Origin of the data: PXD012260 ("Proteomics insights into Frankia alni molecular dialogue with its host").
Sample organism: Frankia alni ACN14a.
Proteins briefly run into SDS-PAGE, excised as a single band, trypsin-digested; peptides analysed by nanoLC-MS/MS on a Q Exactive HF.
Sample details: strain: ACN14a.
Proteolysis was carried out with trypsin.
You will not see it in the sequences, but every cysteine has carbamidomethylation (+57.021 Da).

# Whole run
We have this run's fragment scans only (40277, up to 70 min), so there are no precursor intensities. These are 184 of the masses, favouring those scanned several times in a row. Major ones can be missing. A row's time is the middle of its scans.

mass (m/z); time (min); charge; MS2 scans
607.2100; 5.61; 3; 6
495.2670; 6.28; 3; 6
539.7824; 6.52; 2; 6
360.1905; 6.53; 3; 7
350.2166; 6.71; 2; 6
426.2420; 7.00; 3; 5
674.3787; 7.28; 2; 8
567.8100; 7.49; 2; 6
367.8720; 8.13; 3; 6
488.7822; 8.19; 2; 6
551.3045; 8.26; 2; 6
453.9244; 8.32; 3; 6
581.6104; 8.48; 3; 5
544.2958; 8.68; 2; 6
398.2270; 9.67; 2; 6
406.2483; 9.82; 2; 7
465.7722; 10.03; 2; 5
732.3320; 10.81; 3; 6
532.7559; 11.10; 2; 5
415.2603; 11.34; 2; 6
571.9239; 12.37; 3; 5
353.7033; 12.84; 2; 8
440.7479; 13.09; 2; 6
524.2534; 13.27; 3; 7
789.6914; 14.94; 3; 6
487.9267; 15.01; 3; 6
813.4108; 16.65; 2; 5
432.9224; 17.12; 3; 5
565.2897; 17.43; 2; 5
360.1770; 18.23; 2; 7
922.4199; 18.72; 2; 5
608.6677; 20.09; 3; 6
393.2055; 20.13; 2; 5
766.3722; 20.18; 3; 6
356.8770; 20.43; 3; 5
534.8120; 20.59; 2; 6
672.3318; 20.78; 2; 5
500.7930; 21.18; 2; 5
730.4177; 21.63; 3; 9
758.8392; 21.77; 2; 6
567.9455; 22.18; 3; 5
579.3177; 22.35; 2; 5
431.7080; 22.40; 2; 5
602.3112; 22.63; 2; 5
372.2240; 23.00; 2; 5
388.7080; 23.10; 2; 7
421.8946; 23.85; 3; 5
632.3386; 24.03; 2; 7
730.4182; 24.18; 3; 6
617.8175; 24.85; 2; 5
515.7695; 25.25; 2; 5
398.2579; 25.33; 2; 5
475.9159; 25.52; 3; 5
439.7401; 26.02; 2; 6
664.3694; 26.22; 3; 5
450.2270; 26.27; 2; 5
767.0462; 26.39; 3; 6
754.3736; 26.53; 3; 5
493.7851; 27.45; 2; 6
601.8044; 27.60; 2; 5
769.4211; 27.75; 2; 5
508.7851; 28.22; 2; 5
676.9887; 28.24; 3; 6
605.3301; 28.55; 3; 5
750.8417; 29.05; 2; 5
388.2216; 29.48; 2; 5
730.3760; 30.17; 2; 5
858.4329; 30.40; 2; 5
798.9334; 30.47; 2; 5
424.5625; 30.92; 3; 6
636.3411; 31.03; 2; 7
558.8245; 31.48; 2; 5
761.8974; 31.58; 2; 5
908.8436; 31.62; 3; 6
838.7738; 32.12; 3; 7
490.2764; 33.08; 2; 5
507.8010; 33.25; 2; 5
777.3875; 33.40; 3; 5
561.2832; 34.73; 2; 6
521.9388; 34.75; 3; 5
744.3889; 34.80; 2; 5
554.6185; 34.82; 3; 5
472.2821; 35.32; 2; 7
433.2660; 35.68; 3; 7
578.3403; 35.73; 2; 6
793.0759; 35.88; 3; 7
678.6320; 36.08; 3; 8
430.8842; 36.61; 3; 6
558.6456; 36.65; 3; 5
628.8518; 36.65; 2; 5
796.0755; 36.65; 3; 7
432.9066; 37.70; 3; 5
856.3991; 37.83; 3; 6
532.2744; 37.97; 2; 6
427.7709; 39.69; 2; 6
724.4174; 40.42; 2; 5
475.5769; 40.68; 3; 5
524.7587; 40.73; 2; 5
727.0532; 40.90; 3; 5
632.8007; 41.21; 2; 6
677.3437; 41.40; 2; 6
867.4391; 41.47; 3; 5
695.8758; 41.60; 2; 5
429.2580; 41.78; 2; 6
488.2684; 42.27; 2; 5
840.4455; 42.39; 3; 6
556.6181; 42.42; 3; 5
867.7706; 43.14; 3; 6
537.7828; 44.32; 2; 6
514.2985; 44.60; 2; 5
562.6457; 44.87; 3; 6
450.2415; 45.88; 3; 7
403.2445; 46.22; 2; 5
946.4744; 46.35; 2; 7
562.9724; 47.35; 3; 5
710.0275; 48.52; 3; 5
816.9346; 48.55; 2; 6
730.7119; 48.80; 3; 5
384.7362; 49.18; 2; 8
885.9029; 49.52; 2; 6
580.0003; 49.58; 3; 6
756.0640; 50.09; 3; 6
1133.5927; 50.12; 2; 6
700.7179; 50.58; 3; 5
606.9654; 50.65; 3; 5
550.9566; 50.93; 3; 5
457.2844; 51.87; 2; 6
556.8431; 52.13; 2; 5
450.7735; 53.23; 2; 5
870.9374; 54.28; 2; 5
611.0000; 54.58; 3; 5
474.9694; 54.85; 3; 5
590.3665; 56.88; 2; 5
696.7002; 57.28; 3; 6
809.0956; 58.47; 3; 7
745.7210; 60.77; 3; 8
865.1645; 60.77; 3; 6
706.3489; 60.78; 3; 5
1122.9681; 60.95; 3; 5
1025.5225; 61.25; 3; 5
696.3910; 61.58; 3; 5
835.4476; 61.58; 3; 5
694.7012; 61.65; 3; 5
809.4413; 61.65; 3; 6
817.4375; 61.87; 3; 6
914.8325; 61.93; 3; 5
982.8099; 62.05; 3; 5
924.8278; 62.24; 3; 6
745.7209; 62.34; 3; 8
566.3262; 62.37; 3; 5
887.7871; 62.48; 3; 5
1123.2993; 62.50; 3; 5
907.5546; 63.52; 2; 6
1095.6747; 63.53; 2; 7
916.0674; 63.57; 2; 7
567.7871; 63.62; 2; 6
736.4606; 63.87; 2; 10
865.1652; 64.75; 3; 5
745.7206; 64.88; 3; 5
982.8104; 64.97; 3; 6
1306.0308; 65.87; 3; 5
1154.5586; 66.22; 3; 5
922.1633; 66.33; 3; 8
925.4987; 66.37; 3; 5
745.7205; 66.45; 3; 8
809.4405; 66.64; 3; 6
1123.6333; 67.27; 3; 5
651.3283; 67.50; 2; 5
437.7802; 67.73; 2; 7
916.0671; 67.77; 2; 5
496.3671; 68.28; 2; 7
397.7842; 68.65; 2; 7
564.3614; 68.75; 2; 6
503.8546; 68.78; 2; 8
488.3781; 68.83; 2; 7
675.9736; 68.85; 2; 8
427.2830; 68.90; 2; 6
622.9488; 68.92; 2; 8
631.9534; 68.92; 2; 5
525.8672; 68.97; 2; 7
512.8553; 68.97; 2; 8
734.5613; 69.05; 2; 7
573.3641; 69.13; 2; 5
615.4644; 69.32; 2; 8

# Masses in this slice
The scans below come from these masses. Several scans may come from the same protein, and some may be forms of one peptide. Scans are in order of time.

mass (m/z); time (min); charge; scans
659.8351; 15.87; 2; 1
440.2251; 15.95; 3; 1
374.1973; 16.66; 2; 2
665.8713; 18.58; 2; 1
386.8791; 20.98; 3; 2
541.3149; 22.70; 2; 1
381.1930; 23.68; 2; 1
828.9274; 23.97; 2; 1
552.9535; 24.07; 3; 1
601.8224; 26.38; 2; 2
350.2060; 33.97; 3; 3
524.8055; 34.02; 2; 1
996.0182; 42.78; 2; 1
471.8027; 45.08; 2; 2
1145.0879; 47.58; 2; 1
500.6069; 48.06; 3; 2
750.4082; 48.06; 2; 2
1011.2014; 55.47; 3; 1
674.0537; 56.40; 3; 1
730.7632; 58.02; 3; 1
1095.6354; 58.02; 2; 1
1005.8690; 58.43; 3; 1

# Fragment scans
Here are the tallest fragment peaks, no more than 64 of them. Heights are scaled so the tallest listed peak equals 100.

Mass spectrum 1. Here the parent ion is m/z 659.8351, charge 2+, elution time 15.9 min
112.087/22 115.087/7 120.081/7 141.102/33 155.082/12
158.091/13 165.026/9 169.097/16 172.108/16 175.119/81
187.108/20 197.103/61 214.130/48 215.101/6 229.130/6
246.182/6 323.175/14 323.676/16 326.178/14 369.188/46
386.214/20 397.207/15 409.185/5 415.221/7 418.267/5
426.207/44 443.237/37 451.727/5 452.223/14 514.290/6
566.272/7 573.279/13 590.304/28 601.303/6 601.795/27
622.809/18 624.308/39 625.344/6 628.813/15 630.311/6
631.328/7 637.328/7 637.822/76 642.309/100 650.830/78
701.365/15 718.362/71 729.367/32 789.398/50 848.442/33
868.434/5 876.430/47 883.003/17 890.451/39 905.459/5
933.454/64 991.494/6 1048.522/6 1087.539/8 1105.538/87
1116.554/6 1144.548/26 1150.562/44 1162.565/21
Putative IDs:
1. GRGGTTAGAFGPGGR [confident]
Source protein: Translation initiation factor IF-2 (infB, Q0RDS4)
Fragment matches:
y(1): 175.119
y(4): 386.214
y(5): 443.237
y(6): 590.304
y(8): 718.362
y(9): 789.398
y(10): 890.451
y(11): 991.494
y(12): 1048.522
y(13): 1105.538
y(14)^2: 631.328
b(2): 214.130
b(7): 601.303
b(9): 729.367
b(10): 876.430
b(11): 933.454
b(13): 1087.539
b(14): 1144.548
y(1)-NH3: 158.091
y(4)-NH3: 369.188
y(5)-NH3: 426.207
y(6)-NH3: 573.279
y(14)-NH3^2: 622.809
b(2)-NH3: 197.103
a(9): 701.365
a(10): 848.442
a(11): 905.459
a(14): 1116.554
prec-H2O^2: 650.830
internal-GP: 155.082
imm(R-NH3): 112.087
imm(F): 120.081

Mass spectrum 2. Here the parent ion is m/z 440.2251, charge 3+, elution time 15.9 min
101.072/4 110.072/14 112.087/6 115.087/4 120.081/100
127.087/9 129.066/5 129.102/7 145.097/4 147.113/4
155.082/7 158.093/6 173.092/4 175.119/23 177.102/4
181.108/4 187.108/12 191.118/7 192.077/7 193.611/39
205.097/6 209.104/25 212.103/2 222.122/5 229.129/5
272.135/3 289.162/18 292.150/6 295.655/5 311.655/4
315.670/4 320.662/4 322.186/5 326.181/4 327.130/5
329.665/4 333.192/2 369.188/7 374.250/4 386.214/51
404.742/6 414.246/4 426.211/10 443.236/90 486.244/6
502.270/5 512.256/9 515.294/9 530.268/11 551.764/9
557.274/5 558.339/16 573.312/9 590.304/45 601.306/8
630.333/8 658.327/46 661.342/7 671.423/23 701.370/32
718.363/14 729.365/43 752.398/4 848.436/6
The same neutral mass as scan 1, at another charge and at about the same time. Recurring here: scan 1's b(7), b(9), y(1), y(4), y(5), y(6) and y(8).
Putative IDs:
1. GRGGTTAGAFGPGGR [confident]
Source protein: Translation initiation factor IF-2 (infB, Q0RDS4)
Fragment matches:
y(1): 175.119
y(3): 289.162
y(4): 386.214
y(4)^2: 193.611
y(5): 443.236
y(5)^2: 222.122
y(6): 590.304
y(6)^2: 295.655
y(7): 661.342
y(8): 718.363
b(6): 530.268
b(7): 601.306
b(8): 658.327
b(8)^2: 329.665
b(9): 729.365
y(1)-NH3: 158.093
y(3)-NH3: 272.135
y(4)-NH3: 369.188
y(5)-NH3: 426.211
b(6)-H2O: 512.256
b(7)-H2O^2: 292.150
b(8)-H2O^2: 320.662
a(6): 502.270
a(7): 573.312
a(8): 630.333
a(9): 701.370
internal-AG-CO: 101.072
internal-GP-CO: 127.087
internal-AG: 129.066
internal-TA-CO: 145.097
internal-GP: 155.082
internal-TA: 173.092
internal-FG-CO: 177.102
internal-FG: 205.097
internal-GPG: 212.103
imm(R-NH3): 112.087
imm(F): 120.081

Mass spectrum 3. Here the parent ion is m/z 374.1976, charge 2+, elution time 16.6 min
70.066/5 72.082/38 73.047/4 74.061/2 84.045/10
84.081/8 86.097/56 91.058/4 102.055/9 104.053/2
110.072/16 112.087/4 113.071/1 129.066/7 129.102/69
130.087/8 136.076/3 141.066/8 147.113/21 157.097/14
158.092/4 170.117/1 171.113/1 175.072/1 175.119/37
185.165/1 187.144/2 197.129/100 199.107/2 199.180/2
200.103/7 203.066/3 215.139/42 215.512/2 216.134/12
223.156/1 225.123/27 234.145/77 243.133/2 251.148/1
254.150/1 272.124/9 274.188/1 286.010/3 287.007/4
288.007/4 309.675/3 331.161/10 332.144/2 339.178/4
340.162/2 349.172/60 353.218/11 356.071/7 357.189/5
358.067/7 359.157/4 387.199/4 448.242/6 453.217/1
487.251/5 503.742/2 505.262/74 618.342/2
Putative IDs:
1. ELGVDSK [confident]
Source protein: Translation initiation factor IF-2 (infB, Q0RDS4)
Fragment matches:
y(1): 147.113
y(2): 234.145
y(3): 349.172
y(4): 448.242
y(5): 505.262
y(6): 618.342
y(6)^2: 309.675
b(2): 243.133
y(1)-H2O: 129.102
y(1)-NH3: 130.087
y(2)-H2O: 216.134
y(3)-H2O: 331.161
y(3)-NH3: 332.144
y(5)-H2O: 487.251
b(2)-H2O: 225.123
a(1): 102.055
a(2): 215.139
internal-GV: 157.097
internal-LG: 171.113
internal-DS-CO: 175.072
internal-DS: 203.066
internal-GVD: 272.124
internal-GVDS: 359.157
imm(V): 72.082
imm(E-H2O): 84.045
imm(K-NH3): 84.081
imm(L/I): 86.097

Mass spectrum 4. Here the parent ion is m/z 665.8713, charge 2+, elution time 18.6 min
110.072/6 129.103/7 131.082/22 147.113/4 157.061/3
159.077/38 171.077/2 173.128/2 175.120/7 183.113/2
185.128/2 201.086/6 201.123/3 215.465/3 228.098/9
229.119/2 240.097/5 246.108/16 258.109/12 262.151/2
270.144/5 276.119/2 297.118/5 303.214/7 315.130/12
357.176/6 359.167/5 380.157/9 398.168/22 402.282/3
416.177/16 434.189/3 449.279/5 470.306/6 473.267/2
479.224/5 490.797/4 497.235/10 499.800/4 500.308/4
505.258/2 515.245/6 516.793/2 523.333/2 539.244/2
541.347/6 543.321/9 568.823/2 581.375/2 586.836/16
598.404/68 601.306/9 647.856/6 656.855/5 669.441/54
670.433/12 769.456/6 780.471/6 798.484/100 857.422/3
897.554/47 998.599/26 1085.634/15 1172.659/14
Putative IDs:
1. SASSTVEAPVVRK [confident]
Source protein: Translation initiation factor IF-2 (infB, Q0RDS4)
Fragment matches:
y(1): 147.113
y(2): 303.214
y(3): 402.282
y(5): 598.404
y(6): 669.441
y(7): 798.484
y(8): 897.554
y(8)^2: 449.279
y(9): 998.599
y(9)^2: 499.800
y(10): 1085.634
y(10)^2: 543.321
y(11): 1172.659
y(11)^2: 586.836
b(2): 159.077
b(3): 246.108
b(5): 434.189
y(1)-H2O: 129.103
y(5)-NH3: 581.375
y(7)-H2O: 780.471
y(9)-H2O^2: 490.797
b(3)-H2O: 228.098
b(4)-H2O: 315.130
b(5)-H2O: 416.177
b(6)-H2O: 515.245
a(2): 131.082
internal-TV-CO: 173.128
internal-TV-H2O: 183.113
internal-EA: 201.086
internal-TV: 201.123
internal-VE: 229.119
internal-SST-H2O: 258.109
internal-SST: 276.119

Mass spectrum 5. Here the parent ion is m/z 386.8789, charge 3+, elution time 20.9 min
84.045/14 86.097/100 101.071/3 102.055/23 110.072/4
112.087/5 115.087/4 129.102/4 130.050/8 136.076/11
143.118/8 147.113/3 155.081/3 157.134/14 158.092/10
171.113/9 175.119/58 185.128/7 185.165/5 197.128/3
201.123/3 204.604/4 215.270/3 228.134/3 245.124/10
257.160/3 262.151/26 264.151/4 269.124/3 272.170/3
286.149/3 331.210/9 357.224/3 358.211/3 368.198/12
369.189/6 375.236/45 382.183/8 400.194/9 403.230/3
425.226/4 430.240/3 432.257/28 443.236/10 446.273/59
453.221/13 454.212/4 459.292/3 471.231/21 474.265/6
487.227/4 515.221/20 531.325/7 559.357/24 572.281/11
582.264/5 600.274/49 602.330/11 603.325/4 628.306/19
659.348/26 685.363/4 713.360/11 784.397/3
Putative IDs:
1. ERNAELALSR [confident]
Source protein: Translation initiation factor IF-2 (infB, Q0RDS4)
Fragment matches:
y(1): 175.119
y(2): 262.151
y(3): 375.236
y(4): 446.273
y(5): 559.357
b(2): 286.149
b(3): 400.194
b(4): 471.231
b(5): 600.274
b(6): 713.360
b(7): 784.397
y(1)-NH3: 158.092
y(2)-NH3: 245.124
y(3)-H2O: 357.224
y(3)-NH3: 358.211
b(2)-NH3: 269.124
b(3)-H2O: 382.183
b(4)-H2O: 453.221
b(5)-H2O: 582.264
a(1): 102.055
a(4): 443.236
a(5): 572.281
a(6): 685.363
internal-LA-CO: 157.134
internal-LA: 185.128
internal-LS: 201.123
imm(E-H2O): 84.045
imm(L/I): 86.097
imm(R-NH3): 112.087
Likely interfering peptide: LGGAALDR/2 at m/z 386.72, with b(2) 171.113, b(3) 228.134, y(3) 403.230, y(4) 474.265, y(6) 602.330, y(7) 659.348

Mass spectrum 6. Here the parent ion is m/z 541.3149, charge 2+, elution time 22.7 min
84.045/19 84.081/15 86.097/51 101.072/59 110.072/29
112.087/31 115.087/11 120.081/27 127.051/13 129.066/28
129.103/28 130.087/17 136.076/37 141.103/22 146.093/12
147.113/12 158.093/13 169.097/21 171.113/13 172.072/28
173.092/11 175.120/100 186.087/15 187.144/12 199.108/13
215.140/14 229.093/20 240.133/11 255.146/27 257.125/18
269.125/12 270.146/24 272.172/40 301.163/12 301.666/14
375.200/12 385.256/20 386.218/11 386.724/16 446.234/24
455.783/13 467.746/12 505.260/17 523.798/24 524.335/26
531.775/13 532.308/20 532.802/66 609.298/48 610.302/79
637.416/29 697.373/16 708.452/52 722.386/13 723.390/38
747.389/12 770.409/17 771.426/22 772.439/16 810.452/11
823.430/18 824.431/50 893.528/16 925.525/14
Putative IDs:
1. GNGQAIRLPR [confident]
Source protein: Translation initiation factor IF-2 (infB, Q0RDS4)
Fragment matches:
y(1): 175.120
y(2): 272.172
y(3): 385.256
y(8)^2: 455.783
b(2): 172.072
b(3): 229.093
b(7): 697.373
b(8): 810.452
y(1)-NH3: 158.093
y(2)-NH3: 255.146
y(4)-NH3: 524.335
y(5)-NH3: 637.416
y(6)-NH3: 708.452
y(8)-NH3: 893.528
prec-H2O^2: 532.308
prec-NH3^2: 532.802
imm(Q-NH3): 84.045
imm(L/I): 86.097
imm(Q): 101.072
imm(R-NH3): 112.087
Likely interfering peptide: AGQTLYAAER/2 at m/z 540.28, with b(2) 129.066, b(3) 257.125, y(3) 375.200, y(4) 446.234, y(5) 609.298, y(6) 722.386, y(7) 823.430

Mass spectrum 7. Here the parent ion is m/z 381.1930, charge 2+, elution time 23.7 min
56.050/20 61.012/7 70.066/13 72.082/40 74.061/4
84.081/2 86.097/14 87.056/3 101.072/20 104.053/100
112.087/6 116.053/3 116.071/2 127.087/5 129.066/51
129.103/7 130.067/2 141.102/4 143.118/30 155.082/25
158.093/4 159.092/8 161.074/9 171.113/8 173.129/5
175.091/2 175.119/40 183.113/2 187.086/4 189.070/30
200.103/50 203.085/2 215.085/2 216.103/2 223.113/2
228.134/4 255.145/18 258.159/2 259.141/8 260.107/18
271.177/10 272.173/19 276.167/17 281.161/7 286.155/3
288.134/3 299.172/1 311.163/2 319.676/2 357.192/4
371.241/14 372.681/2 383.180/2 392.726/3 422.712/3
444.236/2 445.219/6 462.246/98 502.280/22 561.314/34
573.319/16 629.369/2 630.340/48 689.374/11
Putative IDs:
1. MGAMVPR [confident]
Source protein: Translation initiation factor IF-2 (infB, Q0RDS4)
Fragment matches:
y(1): 175.119
y(2): 272.173
y(3): 371.241
y(4): 502.280
y(5): 573.319
y(6): 630.340
b(2): 189.070
b(3): 260.107
y(1)-NH3: 158.093
y(2)-NH3: 255.145
a(2): 161.074
prec-NH3^2: 372.681
internal-AM-CO: 175.091
internal-AM: 203.085
imm(P): 70.066
imm(V): 72.082
imm(M): 104.053
imm(R-NH3): 112.087
Likely interfering peptide: AGAVWTR/2 at m/z 380.71, with b(2) 129.066, b(3) 200.103, y(2) 276.167, b(4) 299.172, y(3) 462.246, y(4) 561.314, y(6) 689.374

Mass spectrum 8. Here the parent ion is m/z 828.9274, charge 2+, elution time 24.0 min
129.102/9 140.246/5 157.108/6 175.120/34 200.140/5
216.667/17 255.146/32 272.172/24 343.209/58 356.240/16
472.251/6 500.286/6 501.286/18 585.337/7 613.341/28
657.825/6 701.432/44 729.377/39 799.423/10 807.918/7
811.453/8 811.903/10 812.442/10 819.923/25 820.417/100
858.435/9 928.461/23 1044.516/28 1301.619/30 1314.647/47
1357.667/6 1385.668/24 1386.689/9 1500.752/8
Putative IDs:
1. AKRQEWESGLEAPR [confident]
Source protein: Translation initiation factor IF-2 (infB, Q0RDS4)
Fragment matches:
y(1): 175.120
y(2): 272.172
y(3): 343.209
y(4): 472.251
y(5): 585.337
y(8): 858.435
y(9): 1044.516
y(11): 1301.619
b(2): 200.140
b(3): 356.240
b(5): 613.341
b(6): 799.423
b(7): 928.461
b(11): 1314.647
b(11)^2: 657.825
b(12): 1385.668
y(1)-H2O: 157.108
y(2)-NH3: 255.146
prec-H2O^2: 819.923
prec-NH3^2: 820.417

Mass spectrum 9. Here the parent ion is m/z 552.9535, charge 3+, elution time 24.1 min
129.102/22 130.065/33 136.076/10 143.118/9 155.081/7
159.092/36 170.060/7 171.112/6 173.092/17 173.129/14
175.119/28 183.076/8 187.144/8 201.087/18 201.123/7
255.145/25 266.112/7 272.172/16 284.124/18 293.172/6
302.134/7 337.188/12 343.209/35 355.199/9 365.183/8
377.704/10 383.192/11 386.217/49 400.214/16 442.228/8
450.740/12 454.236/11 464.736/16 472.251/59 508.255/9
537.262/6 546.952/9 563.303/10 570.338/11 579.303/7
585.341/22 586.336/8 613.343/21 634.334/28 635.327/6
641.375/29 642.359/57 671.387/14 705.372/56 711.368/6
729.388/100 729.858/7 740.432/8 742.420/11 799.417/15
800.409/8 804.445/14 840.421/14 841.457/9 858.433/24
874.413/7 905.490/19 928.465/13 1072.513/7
Same neutral mass as scan 8, in a different charge state and at about the same time. Recurring here: scan 8's b(6), b(7), y(1), y(2), y(3), y(4), y(5) and y(8).
Putative IDs:
1. AKRQEWESGLEAPR [confident]
Source protein: Translation initiation factor IF-2 (infB, Q0RDS4)
Fragment matches:
y(1): 175.119
y(2): 272.172
y(3): 343.209
y(4): 472.251
y(5): 585.341
y(5)^2: 293.172
y(6): 642.359
y(7): 729.388
y(8): 858.433
b(5): 613.343
b(6): 799.417
b(6)^2: 400.214
b(7): 928.465
b(7)^2: 464.736
b(8)^2: 508.255
b(9): 1072.513
y(2)-NH3: 255.145
y(8)-H2O: 840.421
prec-H2O^3: 546.952
internal-GL-CO: 143.118
internal-GL: 171.112
internal-EA-CO: 173.092
internal-EA-H2O: 183.076
internal-EA: 201.087
imm(W): 159.092

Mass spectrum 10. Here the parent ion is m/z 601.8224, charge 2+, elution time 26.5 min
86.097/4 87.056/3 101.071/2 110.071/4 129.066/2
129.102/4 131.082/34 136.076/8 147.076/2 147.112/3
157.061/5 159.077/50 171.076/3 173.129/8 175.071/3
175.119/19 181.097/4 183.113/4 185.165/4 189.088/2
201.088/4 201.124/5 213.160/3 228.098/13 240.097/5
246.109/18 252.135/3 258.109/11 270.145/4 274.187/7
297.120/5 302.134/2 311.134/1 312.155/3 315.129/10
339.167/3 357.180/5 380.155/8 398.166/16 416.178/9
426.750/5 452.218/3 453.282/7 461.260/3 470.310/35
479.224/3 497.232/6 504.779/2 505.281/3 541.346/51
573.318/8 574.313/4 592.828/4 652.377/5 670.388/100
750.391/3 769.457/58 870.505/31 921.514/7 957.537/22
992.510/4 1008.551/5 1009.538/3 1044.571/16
Relative to scan 4, this peptide measures about 128.10 Da lighter. The peaks in common include scan 4's b(2) and b(3). Moved by the same mass: that scan's y(2) to 175.119 (y(1) here), y(3) to 274.187 (y(2) here), y(5) to 470.310 (y(4) here), y(6) to 541.346 (y(5) here), y(7) to 670.388 (y(6) here).
Putative IDs:
1. SASSTVEAPVVR [confident]
Source protein: Translation initiation factor IF-2 (infB, Q0RDS4)
Fragment matches:
y(1): 175.119
y(2): 274.187
y(4): 470.310
y(5): 541.346
y(6): 670.388
y(7): 769.457
y(8): 870.505
y(9): 957.537
y(10): 1044.571
b(2): 159.077
b(3): 246.109
y(4)-NH3: 453.282
y(6)-H2O: 652.377
y(8)-H2O^2: 426.750
b(3)-H2O: 228.098
b(4)-H2O: 315.129
b(5)-H2O: 416.178
a(2): 131.082
internal-SS-CO: 147.076
internal-SS-H2O: 157.061
internal-ST-H2O: 171.076
internal-TV-CO: 173.129
internal-SS: 175.071
internal-TV-H2O: 183.113
internal-ST: 189.088
internal-EA: 201.088
internal-TV: 201.124

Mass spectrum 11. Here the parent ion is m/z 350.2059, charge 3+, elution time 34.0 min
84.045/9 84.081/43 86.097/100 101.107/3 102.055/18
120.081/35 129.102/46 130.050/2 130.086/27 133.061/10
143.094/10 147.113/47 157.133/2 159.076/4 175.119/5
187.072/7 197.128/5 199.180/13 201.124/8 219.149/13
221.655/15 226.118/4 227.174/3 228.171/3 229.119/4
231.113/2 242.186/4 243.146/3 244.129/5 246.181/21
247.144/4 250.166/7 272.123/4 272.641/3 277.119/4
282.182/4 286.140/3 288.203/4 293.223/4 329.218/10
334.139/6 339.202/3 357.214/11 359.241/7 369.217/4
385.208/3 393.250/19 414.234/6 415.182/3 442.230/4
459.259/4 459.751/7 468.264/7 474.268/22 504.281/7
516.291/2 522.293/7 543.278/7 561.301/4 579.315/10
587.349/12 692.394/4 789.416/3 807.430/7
Putative IDs:
1. LKDLGEFVK [confident]
Source protein: Translation initiation factor IF-2 (infB, Q0RDS4)
Fragment matches:
y(1): 147.113
y(2): 246.181
y(3): 393.250
y(3)^2: 197.128
y(4): 522.293
y(5): 579.315
y(6): 692.394
y(7): 807.430
y(8)^2: 468.264
b(2): 242.186
b(3): 357.214
y(1)-H2O: 129.102
y(1)-NH3: 130.086
y(2)-H2O: 228.171
y(4)-H2O: 504.281
y(5)-H2O: 561.301
y(7)-H2O: 789.416
y(8)-H2O^2: 459.259
y(8)-NH3^2: 459.751
b(3)-H2O: 339.202
a(3): 329.218
internal-GE-CO: 159.076
internal-GE: 187.072
internal-DL-CO: 201.124
internal-FV-CO: 219.149
internal-DL: 229.119
internal-KD: 244.129
internal-FV: 247.144
internal-EF: 277.119
internal-DLG: 286.140
internal-GEF: 334.139
internal-KDLG: 414.234
internal-DLGE: 415.182
imm(E-H2O): 84.045
imm(K-NH3): 84.081
imm(L/I): 86.097
imm(K): 101.107
imm(E): 102.055
imm(F): 120.081

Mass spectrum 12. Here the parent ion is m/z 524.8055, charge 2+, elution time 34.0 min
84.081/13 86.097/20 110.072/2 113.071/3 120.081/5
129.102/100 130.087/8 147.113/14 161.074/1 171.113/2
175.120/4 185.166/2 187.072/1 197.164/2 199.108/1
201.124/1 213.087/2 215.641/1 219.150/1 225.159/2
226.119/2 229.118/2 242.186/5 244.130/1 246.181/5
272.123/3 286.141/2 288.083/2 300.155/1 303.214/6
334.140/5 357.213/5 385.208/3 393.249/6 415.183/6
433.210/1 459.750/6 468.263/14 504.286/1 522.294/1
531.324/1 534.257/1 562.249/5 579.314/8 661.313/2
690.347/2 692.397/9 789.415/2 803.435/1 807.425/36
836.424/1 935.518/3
The same neutral mass as scan 11, in a different charge state and at about the same time. Recurring here: that scan's y(1), y(2), y(3), y(4), y(5), y(6), y(7) and y(8)^2.
Putative IDs:
1. LKDLGEFVK [confident]
Source protein: Translation initiation factor IF-2 (infB, Q0RDS4)
Fragment matches:
y(1): 147.113
y(2): 246.181
y(3): 393.249
y(4): 522.294
y(5): 579.314
y(6): 692.397
y(7): 807.425
y(8): 935.518
y(8)^2: 468.263
b(2): 242.186
b(3): 357.213
b(7): 803.435
y(1)-H2O: 129.102
y(1)-NH3: 130.087
y(4)-H2O: 504.286
y(7)-H2O: 789.415
y(8)-NH3^2: 459.750
b(2)-NH3: 225.159
internal-LG: 171.113
internal-GE: 187.072
internal-DL-CO: 201.124
internal-DL: 229.118
internal-KD: 244.130
internal-DLG: 286.141
internal-LGE: 300.155
internal-GEF: 334.140
internal-DLGE: 415.183
internal-GEFV: 433.210
imm(K-NH3): 84.081
imm(L/I): 86.097
imm(F): 120.081

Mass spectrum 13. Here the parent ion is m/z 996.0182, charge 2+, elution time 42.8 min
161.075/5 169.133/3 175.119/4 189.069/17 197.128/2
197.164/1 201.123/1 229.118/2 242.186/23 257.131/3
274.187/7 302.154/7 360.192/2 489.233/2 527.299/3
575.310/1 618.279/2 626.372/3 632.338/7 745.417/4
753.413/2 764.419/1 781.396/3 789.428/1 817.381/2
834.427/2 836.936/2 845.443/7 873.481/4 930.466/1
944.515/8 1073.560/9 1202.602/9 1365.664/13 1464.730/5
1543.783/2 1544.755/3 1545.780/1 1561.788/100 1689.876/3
Putative IDs:
1. GMLKPVYEEAQLGTAEVR [confident]
Source protein: Translation initiation factor IF-2 (infB, Q0RDS4)
Fragment matches:
y(1): 175.119
y(2): 274.187
y(5): 575.310
y(6): 632.338
y(7): 745.417
y(8): 873.481
y(9): 944.515
y(10): 1073.560
y(11): 1202.602
y(12): 1365.664
y(13): 1464.730
y(14): 1561.788
y(14)^2: 781.396
y(15): 1689.876
y(15)^2: 845.443
b(2): 189.069
b(3): 302.154
b(5): 527.299
b(6): 626.372
b(7): 789.428
y(14)-H2O: 1543.783
y(14)-NH3: 1544.755
y(15)-NH3^2: 836.936
a(2): 161.075
internal-PV-CO: 169.133
internal-PV: 197.128
internal-EV-CO: 201.123
internal-EV: 229.118
internal-LK: 242.186
internal-PVY: 360.192
internal-PVYE: 489.233
internal-PVYEE: 618.279

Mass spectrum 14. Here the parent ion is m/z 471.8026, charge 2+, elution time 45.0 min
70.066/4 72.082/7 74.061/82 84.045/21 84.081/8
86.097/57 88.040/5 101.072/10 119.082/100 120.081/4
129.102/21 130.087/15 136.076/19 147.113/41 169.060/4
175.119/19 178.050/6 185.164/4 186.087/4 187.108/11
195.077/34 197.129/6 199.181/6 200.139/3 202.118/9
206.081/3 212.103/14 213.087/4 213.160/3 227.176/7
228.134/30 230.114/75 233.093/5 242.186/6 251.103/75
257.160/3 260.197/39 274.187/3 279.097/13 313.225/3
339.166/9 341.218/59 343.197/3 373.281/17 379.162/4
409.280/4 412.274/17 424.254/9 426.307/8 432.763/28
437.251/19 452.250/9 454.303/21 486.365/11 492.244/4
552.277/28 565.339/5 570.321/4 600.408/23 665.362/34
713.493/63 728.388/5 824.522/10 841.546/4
Putative IDs:
1. TQLNLILK [confident]
Source protein: Translation initiation factor IF-2 (infB, Q0RDS4)
Fragment matches:
y(1): 147.113
y(2): 260.197
y(3): 373.281
y(4): 486.365
y(5): 600.408
y(6): 713.493
y(7): 841.546
b(2): 230.114
b(3): 343.197
b(5): 570.321
y(1)-H2O: 129.102
y(1)-NH3: 130.087
y(2)-H2O: 242.186
y(7)-NH3: 824.522
b(2)-H2O: 212.103
b(2)-NH3: 213.087
a(1): 74.061
a(2): 202.118
internal-LNL: 341.218
internal-LNLI: 454.303
imm(Q-NH3): 84.045
imm(K-NH3): 84.081
imm(L/I): 86.097
imm(Q): 101.072

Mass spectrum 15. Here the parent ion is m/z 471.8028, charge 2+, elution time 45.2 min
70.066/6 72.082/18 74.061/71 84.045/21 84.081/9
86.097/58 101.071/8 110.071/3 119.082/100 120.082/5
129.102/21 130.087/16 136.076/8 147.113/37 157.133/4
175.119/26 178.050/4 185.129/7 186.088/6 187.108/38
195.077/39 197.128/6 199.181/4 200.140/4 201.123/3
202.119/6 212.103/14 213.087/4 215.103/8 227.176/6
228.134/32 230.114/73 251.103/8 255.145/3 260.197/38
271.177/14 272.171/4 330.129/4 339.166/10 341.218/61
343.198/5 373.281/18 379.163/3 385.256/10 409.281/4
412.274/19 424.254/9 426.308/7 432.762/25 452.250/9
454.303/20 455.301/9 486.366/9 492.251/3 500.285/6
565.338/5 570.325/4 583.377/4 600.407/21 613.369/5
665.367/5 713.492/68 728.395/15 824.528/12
Same precursor as scan 14 and at about the same time. Recurring here: that scan's b(3), b(5), y(1), y(2), y(3), y(4), y(5) and y(6).
Putative IDs:
1. TQLNLILK [confident]
Source protein: Translation initiation factor IF-2 (infB, Q0RDS4)
Fragment matches:
y(1): 147.113
y(2): 260.197
y(3): 373.281
y(4): 486.366
y(5): 600.407
y(6): 713.492
b(2): 230.114
b(3): 343.198
b(5): 570.325
y(1)-H2O: 129.102
y(1)-NH3: 130.087
y(5)-NH3: 583.377
y(7)-NH3: 824.528
b(2)-H2O: 212.103
b(2)-NH3: 213.087
a(1): 74.061
a(2): 202.119
internal-LI-CO: 199.181
internal-LN-CO: 200.140
internal-LI: 227.176
internal-LN: 228.134
internal-LNL: 341.218
internal-LNLI: 454.303
imm(Q-NH3): 84.045
imm(K-NH3): 84.081
imm(L/I): 86.097
imm(Q): 101.071

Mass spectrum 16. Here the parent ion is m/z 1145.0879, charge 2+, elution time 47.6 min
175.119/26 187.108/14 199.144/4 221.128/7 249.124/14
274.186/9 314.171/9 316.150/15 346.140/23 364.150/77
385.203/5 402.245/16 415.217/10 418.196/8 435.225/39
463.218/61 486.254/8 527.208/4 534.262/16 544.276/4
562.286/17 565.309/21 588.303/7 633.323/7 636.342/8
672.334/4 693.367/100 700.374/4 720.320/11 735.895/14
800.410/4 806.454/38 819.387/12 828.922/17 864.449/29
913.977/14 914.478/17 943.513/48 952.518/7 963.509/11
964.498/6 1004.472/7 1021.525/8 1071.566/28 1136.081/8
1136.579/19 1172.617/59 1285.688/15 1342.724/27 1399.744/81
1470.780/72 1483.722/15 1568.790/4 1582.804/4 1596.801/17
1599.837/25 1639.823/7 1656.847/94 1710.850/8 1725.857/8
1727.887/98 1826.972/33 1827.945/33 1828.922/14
Putative IDs:
1. FTDVVAGEAGGITQHIGAYQVR [confident]
Source protein: Translation initiation factor IF-2 (infB, Q0RDS4)
Fragment matches:
y(1): 175.119
y(2): 274.186
y(3): 402.245
y(4): 565.309
y(5): 636.342
y(6): 693.367
y(7): 806.454
y(8): 943.513
y(9): 1071.566
y(10): 1172.617
y(11): 1285.688
y(12): 1342.724
y(13): 1399.744
y(13)^2: 700.374
y(14): 1470.780
y(14)^2: 735.895
y(15): 1599.837
y(15)^2: 800.410
y(16): 1656.847
y(16)^2: 828.922
y(17): 1727.887
y(17)^2: 864.449
y(18)^2: 913.977
y(19)^2: 963.509
b(2): 249.124
b(3): 364.150
b(4): 463.218
b(5): 562.286
b(6): 633.323
b(8): 819.387
b(11): 1004.472
b(15): 1483.722
b(16): 1596.801
y(15)-NH3: 1582.804
y(16)-NH3: 1639.823
y(17)-NH3: 1710.850
b(3)-H2O: 346.140
b(5)-H2O: 544.276
b(7)-H2O: 672.334
a(2): 221.128
a(4): 435.225
prec-H2O^2: 1136.081
prec-NH3^2: 1136.579
internal-VV: 199.144
internal-DVV: 314.171
internal-TDV: 316.150
internal-TDVV: 415.217
y(18)^2 M+1: 914.478

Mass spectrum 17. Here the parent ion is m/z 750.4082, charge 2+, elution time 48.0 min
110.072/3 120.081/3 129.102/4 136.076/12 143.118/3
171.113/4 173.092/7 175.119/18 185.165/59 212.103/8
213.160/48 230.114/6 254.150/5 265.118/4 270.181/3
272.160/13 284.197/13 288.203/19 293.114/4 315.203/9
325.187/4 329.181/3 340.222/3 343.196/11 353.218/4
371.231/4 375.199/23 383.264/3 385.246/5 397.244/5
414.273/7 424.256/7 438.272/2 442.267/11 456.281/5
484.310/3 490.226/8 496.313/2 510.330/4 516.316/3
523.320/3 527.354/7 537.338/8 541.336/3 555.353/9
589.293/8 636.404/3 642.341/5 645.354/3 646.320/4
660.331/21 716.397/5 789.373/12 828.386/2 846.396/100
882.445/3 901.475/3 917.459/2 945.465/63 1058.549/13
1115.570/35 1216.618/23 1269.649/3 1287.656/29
Putative IDs:
1. LVATGLVGEAVDAER [confident]
Source protein: Translation initiation inhibitor putative signal peptide (FRAAL6552, Q0RBK9)
Fragment matches:
y(1): 175.119
y(3): 375.199
y(4): 490.226
y(5): 589.293
y(6): 660.331
y(7): 789.373
y(8): 846.396
y(9): 945.465
y(10): 1058.549
y(11): 1115.570
y(12): 1216.618
y(13): 1287.656
b(2): 213.160
b(3): 284.197
b(4): 385.246
b(5): 442.267
b(6): 555.353
y(8)-H2O: 828.386
y(13)-H2O: 1269.649
b(5)-H2O: 424.256
b(6)-H2O: 537.338
b(7)-H2O: 636.404
a(2): 185.165
a(5): 414.273
a(6): 527.354
internal-VA-CO: 143.118
internal-VA: 171.113
internal-AT: 173.092
internal-ATG-H2O: 212.103
internal-ATG: 230.114
internal-VAT-H2O: 254.150
internal-GLV: 270.181
internal-VAT: 272.160
internal-VATG: 329.181
internal-ATGL: 343.196
internal-TGLV: 371.231

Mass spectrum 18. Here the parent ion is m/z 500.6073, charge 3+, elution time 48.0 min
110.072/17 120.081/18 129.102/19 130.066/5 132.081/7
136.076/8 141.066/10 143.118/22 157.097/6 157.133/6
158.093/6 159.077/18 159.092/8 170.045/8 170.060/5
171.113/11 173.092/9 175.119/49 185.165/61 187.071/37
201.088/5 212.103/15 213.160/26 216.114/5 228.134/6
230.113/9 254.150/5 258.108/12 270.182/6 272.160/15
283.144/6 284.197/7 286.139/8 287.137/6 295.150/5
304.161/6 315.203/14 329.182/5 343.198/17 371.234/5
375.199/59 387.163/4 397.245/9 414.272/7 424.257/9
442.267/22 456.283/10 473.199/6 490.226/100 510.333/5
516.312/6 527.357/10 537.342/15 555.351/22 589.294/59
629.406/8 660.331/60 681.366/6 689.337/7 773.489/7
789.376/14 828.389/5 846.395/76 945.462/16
Same neutral mass as scan 17, at another charge and at about the same time. Shared peaks include that scan's y(1), y(3), y(4), y(5), y(6), y(7), y(8) and y(9).
Putative IDs:
1. LVATGLVGEAVDAER [confident]
Source protein: Translation initiation inhibitor putative signal peptide (FRAAL6552, Q0RBK9)
Fragment matches:
y(1): 175.119
y(2): 304.161
y(3): 375.199
y(4): 490.226
y(5): 589.294
y(5)^2: 295.150
y(6): 660.331
y(7): 789.376
y(8): 846.395
y(9): 945.462
b(2): 213.160
b(3): 284.197
b(5): 442.267
b(6): 555.351
y(1)-NH3: 158.093
y(2)-NH3: 287.137
y(4)-NH3: 473.199
y(8)-H2O: 828.389
b(5)-H2O: 424.257
b(6)-H2O: 537.342
a(2): 185.165
a(5): 414.272
a(6): 527.357
internal-VG-CO: 129.102
internal-TG-H2O: 141.066
internal-VA-CO: 143.118
internal-VG: 157.097
internal-TG: 159.077
internal-VA: 171.113
internal-AT: 173.092
internal-GE: 187.071
internal-EA: 201.088
internal-ATG-H2O: 212.103
internal-ATG: 230.113
internal-VAT-H2O: 254.150
internal-GEA: 258.108
internal-GLV: 270.182
internal-VAT: 272.160
internal-VGE: 286.139
internal-VATG: 329.182
internal-ATGL: 343.198

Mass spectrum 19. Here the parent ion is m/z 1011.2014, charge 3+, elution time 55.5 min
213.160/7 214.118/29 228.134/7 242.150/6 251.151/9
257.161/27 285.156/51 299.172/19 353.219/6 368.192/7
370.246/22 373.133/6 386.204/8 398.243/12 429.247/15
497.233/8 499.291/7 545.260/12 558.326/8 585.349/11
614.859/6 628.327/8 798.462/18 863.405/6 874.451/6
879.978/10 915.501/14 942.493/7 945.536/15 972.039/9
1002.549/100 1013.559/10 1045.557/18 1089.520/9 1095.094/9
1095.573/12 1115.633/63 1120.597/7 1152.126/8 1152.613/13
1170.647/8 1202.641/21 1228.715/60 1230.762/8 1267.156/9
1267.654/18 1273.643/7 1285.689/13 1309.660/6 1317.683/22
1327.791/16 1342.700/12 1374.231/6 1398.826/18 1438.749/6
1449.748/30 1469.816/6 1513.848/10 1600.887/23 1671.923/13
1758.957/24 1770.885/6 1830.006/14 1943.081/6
Putative IDs:
1. GVGAITETNVM[Oxidation]LASASDAVIIGFNVRPQGK [confident]
Source protein: Translation initiation factor IF-2 (infB, Q0RDS4)
Fragment matches:
y(4): 429.247
y(5): 585.349
y(7): 798.462
y(8): 945.536
y(9): 1002.549
y(10): 1115.633
y(10)^2: 558.326
y(11): 1228.715
y(11)^2: 614.859
y(12): 1327.791
y(13): 1398.826
y(14): 1513.848
y(15): 1600.887
y(16): 1671.923
y(17): 1758.957
y(17)^2: 879.978
y(18): 1830.006
y(18)^2: 915.501
y(19): 1943.081
y(19)^2: 972.039
y(20)^2: 1045.557
y(21)^2: 1095.094
y(22)^2: 1152.126
y(23)^2: 1202.641
y(24)^2: 1267.156
y(25)^2: 1317.683
y(26)^2: 1374.231
b(3): 214.118
b(4): 285.156
b(5): 398.243
b(6): 499.291
b(7): 628.327
b(10): 942.493
b(11): 1089.520
b(13): 1273.643
y(20)-CH4SO^2: 1013.559
y(23)-CH4SO^2: 1170.647
y(25)-CH4SO^2: 1285.689
a(4): 257.161
a(5): 370.246
internal-VI: 213.160
internal-VGA: 228.134
internal-GAI: 242.150
y(24)^2 M+1: 1267.654

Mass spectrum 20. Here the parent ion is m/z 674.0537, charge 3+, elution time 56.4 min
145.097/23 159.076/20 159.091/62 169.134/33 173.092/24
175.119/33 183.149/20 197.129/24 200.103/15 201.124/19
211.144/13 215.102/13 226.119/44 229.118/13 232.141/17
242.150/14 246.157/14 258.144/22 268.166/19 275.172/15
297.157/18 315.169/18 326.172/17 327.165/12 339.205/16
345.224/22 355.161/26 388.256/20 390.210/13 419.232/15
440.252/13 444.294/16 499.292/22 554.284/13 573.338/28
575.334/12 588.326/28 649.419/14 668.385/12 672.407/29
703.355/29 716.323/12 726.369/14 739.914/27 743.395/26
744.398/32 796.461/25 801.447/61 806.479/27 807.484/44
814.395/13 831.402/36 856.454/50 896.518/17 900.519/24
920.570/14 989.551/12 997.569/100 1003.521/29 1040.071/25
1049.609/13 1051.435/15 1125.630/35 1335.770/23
Putative IDs:
1. SAVGVASLPLGAPVEVEVVAR [confident]
Source protein: Translation initiation inhibitor putative signal peptide (FRAAL6552, Q0RBK9)
Fragment matches:
y(1): 175.119
y(2): 246.157
y(3): 345.224
y(4): 444.294
y(5): 573.338
y(6): 672.407
y(7): 801.447
y(8): 900.519
y(9): 997.569
y(9)^2: 499.292
y(11): 1125.630
y(13): 1335.770
y(13)^2: 668.385
b(2): 159.076
b(3): 258.144
b(4): 315.169
b(4)-H2O: 297.157
internal-GAP: 226.119
internal-LGA: 242.150
internal-PLG: 268.166
internal-PVE: 326.172
internal-PLGA: 339.205
internal-PVEVE: 554.284
Likely interfering peptide: RILDAATDFWQDGWIGR/3 at m/z 674.01, with y(2) 232.141, y(5) 588.326, y(6) 703.355, b(8) 856.454, b(9) 1003.521

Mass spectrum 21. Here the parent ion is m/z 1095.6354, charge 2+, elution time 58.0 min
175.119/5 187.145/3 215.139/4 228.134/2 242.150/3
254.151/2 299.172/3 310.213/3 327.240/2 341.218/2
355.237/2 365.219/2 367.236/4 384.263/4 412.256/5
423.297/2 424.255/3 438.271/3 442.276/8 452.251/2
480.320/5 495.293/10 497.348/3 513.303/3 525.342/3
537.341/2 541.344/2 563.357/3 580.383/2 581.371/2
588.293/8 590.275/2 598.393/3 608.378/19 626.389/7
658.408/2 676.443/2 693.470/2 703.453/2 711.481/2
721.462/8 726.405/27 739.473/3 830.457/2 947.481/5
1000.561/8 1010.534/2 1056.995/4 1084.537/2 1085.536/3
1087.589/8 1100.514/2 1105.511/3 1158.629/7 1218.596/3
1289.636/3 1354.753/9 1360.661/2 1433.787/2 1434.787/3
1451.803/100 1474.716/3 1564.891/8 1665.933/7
Putative IDs:
1. LAGLGLTLPPVASPAGAYVPAVR [confident]
Source protein: Translation initiation inhibitor putative signal peptide (FRAAL6552, Q0RBK9)
Fragment matches:
y(1): 175.119
y(4): 442.276
y(5): 541.344
y(10): 1000.561
y(11): 1087.589
y(12): 1158.629
y(14): 1354.753
y(15): 1451.803
y(15)^2: 726.405
y(16): 1564.891
y(17): 1665.933
b(3): 242.150
b(4): 355.237
b(5): 412.256
b(6): 525.342
b(7): 626.389
b(8): 739.473
y(15)-H2O: 1433.787
y(15)-NH3: 1434.787
b(7)-H2O: 608.378
b(8)-H2O: 721.462
a(4): 327.240
a(5): 384.263
a(6): 497.348
a(7): 598.393
a(8): 711.481
internal-LT-CO: 187.145
internal-LT: 215.139
internal-GLG: 228.134
internal-AGLG: 299.172
internal-GLGL: 341.218
internal-PPVA: 365.219
internal-VPAV: 367.236
internal-PPVAS: 452.251

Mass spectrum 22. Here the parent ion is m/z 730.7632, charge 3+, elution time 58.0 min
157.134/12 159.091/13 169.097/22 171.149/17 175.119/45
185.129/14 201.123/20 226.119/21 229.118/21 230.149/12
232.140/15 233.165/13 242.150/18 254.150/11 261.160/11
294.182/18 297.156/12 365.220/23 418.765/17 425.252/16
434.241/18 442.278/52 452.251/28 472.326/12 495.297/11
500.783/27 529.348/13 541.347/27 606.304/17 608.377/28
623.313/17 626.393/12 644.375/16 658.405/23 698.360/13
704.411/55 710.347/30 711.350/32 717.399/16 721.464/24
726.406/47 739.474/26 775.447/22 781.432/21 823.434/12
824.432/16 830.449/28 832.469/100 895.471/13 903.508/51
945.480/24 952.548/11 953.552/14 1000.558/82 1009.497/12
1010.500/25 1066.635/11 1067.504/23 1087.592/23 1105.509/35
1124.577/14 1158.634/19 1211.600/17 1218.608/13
The same neutral mass as scan 21, in a different charge state and at about the same time. Recurring here: that scan's b(8), y(1), y(4), y(5), y(10), y(11), y(12) and y(15)^2.
Putative IDs:
1. LAGLGLTLPPVASPAGAYVPAVR [confident]
Source protein: Translation initiation inhibitor putative signal peptide (FRAAL6552, Q0RBK9)
Fragment matches:
y(1): 175.119
y(4): 442.278
y(5): 541.347
y(6): 704.411
y(7): 775.447
y(8): 832.469
y(9): 903.508
y(10): 1000.558
y(10)^2: 500.783
y(11): 1087.592
y(12): 1158.634
y(15)^2: 726.406
b(2): 185.129
b(3): 242.150
b(7): 626.393
b(8): 739.474
y(4)-NH3: 425.252
y(15)-H2O^2: 717.399
b(7)-H2O: 608.377
b(8)-H2O: 721.464
a(2): 157.134
internal-PA: 169.097
internal-PAG: 226.119
internal-PPV: 294.182
internal-PAGA: 297.156
internal-PPVA: 365.220
internal-PPVAS: 452.251
Likely interfering peptide: VVGESMINAAICDGDWVVVR/3 at m/z 730.69, with y(4) 472.326, y(5) 658.405, y(7) 830.449, y(8) 945.480, y(9) 1105.509

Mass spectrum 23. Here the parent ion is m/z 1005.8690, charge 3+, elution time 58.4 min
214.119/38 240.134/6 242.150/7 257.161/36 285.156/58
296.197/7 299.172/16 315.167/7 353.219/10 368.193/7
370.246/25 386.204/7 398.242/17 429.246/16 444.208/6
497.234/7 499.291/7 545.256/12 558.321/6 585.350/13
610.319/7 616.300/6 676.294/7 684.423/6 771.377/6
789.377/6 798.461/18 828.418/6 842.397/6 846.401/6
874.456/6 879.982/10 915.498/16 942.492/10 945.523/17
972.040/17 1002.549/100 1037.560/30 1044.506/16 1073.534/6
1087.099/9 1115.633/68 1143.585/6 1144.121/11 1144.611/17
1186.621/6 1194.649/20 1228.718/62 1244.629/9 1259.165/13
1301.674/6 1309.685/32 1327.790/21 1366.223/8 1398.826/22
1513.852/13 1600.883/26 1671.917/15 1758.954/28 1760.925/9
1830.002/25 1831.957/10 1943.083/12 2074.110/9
Relative to scan 19, the neutral mass is about 16.00 Da lighter. Recurring here: scan 19's y(15), y(16), y(17), y(17)^2, y(18), y(18)^2, y(19) and y(19)^2. Shifted by that mass, divided by the ion's charge: that scan's b(11) to 1073.534, y(20)^2 to 1037.560, y(21)^2 to 1087.099, y(22)^2 to 1144.121, y(23)^2 to 1194.649.
Putative IDs:
1. GVGAITETNVMLASASDAVIIGFNVRPQGK [confident]
Source protein: Translation initiation factor IF-2 (infB, Q0RDS4)
Fragment matches:
y(4): 429.246
y(5): 585.350
y(6): 684.423
y(7): 798.461
y(8): 945.523
y(9): 1002.549
y(10): 1115.633
y(10)^2: 558.321
y(11): 1228.718
y(12): 1327.790
y(13): 1398.826
y(14): 1513.852
y(15): 1600.883
y(16): 1671.917
y(17): 1758.954
y(17)^2: 879.982
y(18): 1830.002
y(18)^2: 915.498
y(19): 1943.083
y(19)^2: 972.040
y(20): 2074.110
y(20)^2: 1037.560
y(21)^2: 1087.099
y(22)^2: 1144.121
y(23)^2: 1194.649
y(24)^2: 1259.165
y(25)^2: 1309.685
y(26)^2: 1366.223
b(3): 214.119
b(4): 285.156
b(5): 398.242
b(6): 499.291
b(10): 942.492
b(11): 1073.534
b(12): 1186.621
y(3)-NH3: 315.167
b(7)-H2O: 610.319
a(4): 257.161
a(5): 370.246
internal-GAI: 242.150
internal-ETNV: 444.208

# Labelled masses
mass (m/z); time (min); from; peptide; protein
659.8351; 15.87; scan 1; GRGGTTAGAFGPGGR; infB
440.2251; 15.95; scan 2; GRGGTTAGAFGPGGR; infB
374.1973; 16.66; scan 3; ELGVDSK; infB
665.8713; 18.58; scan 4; SASSTVEAPVVRK; infB
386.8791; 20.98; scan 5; ERNAELALSR; infB
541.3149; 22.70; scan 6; GNGQAIRLPR; infB
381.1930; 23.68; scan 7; MGAMVPR; infB
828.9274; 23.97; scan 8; AKRQEWESGLEAPR; infB
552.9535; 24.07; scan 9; AKRQEWESGLEAPR; infB
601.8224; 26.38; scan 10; SASSTVEAPVVR; infB
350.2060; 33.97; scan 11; LKDLGEFVK; infB
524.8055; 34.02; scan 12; LKDLGEFVK; infB
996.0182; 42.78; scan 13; GMLKPVYEEAQLGTAEVR; infB
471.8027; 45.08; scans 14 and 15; TQLNLILK; infB
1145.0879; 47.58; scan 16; FTDVVAGEAGGITQHIGAYQVR; infB
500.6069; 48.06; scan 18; LVATGLVGEAVDAER; Translation initiation inhibitor putative signal peptide (Q0RBK9)
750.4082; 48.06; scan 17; LVATGLVGEAVDAER; Translation initiation inhibitor putative signal peptide (Q0RBK9)
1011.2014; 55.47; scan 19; GVGAITETNVM[Oxidation]LASASDAVIIGFNVRPQGK; infB
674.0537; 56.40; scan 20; SAVGVASLPLGAPVEVEVVAR; Translation initiation inhibitor putative signal peptide (Q0RBK9)
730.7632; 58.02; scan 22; LAGLGLTLPPVASPAGAYVPAVR; Translation initiation inhibitor putative signal peptide (Q0RBK9)
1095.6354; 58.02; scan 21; LAGLGLTLPPVASPAGAYVPAVR; Translation initiation inhibitor putative signal peptide (Q0RBK9)
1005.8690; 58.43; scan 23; GVGAITETNVMLASASDAVIIGFNVRPQGK; infB

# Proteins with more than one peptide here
- Scans 1, 2, 3, 4, 5, 6, 7, 8, 9, 10, 11, 12, 13, 14, 15, 16, 19 and 23: 13 peptides of Translation initiation factor IF-2 (infB, Q0RDS4). These scans cover residues 13-19, 25-46, 374-388, 400-430, 538-559, 791-800, 818-825, 856-885 and 916-933 of its 1021 residues.
- Scans 17, 18, 20, 21 and 22: 3 peptides of Translation initiation inhibitor putative signal peptide (FRAAL6552, Q0RBK9). These scans cover residues 8-30, 48-62 and 131-151 of its 162 residues.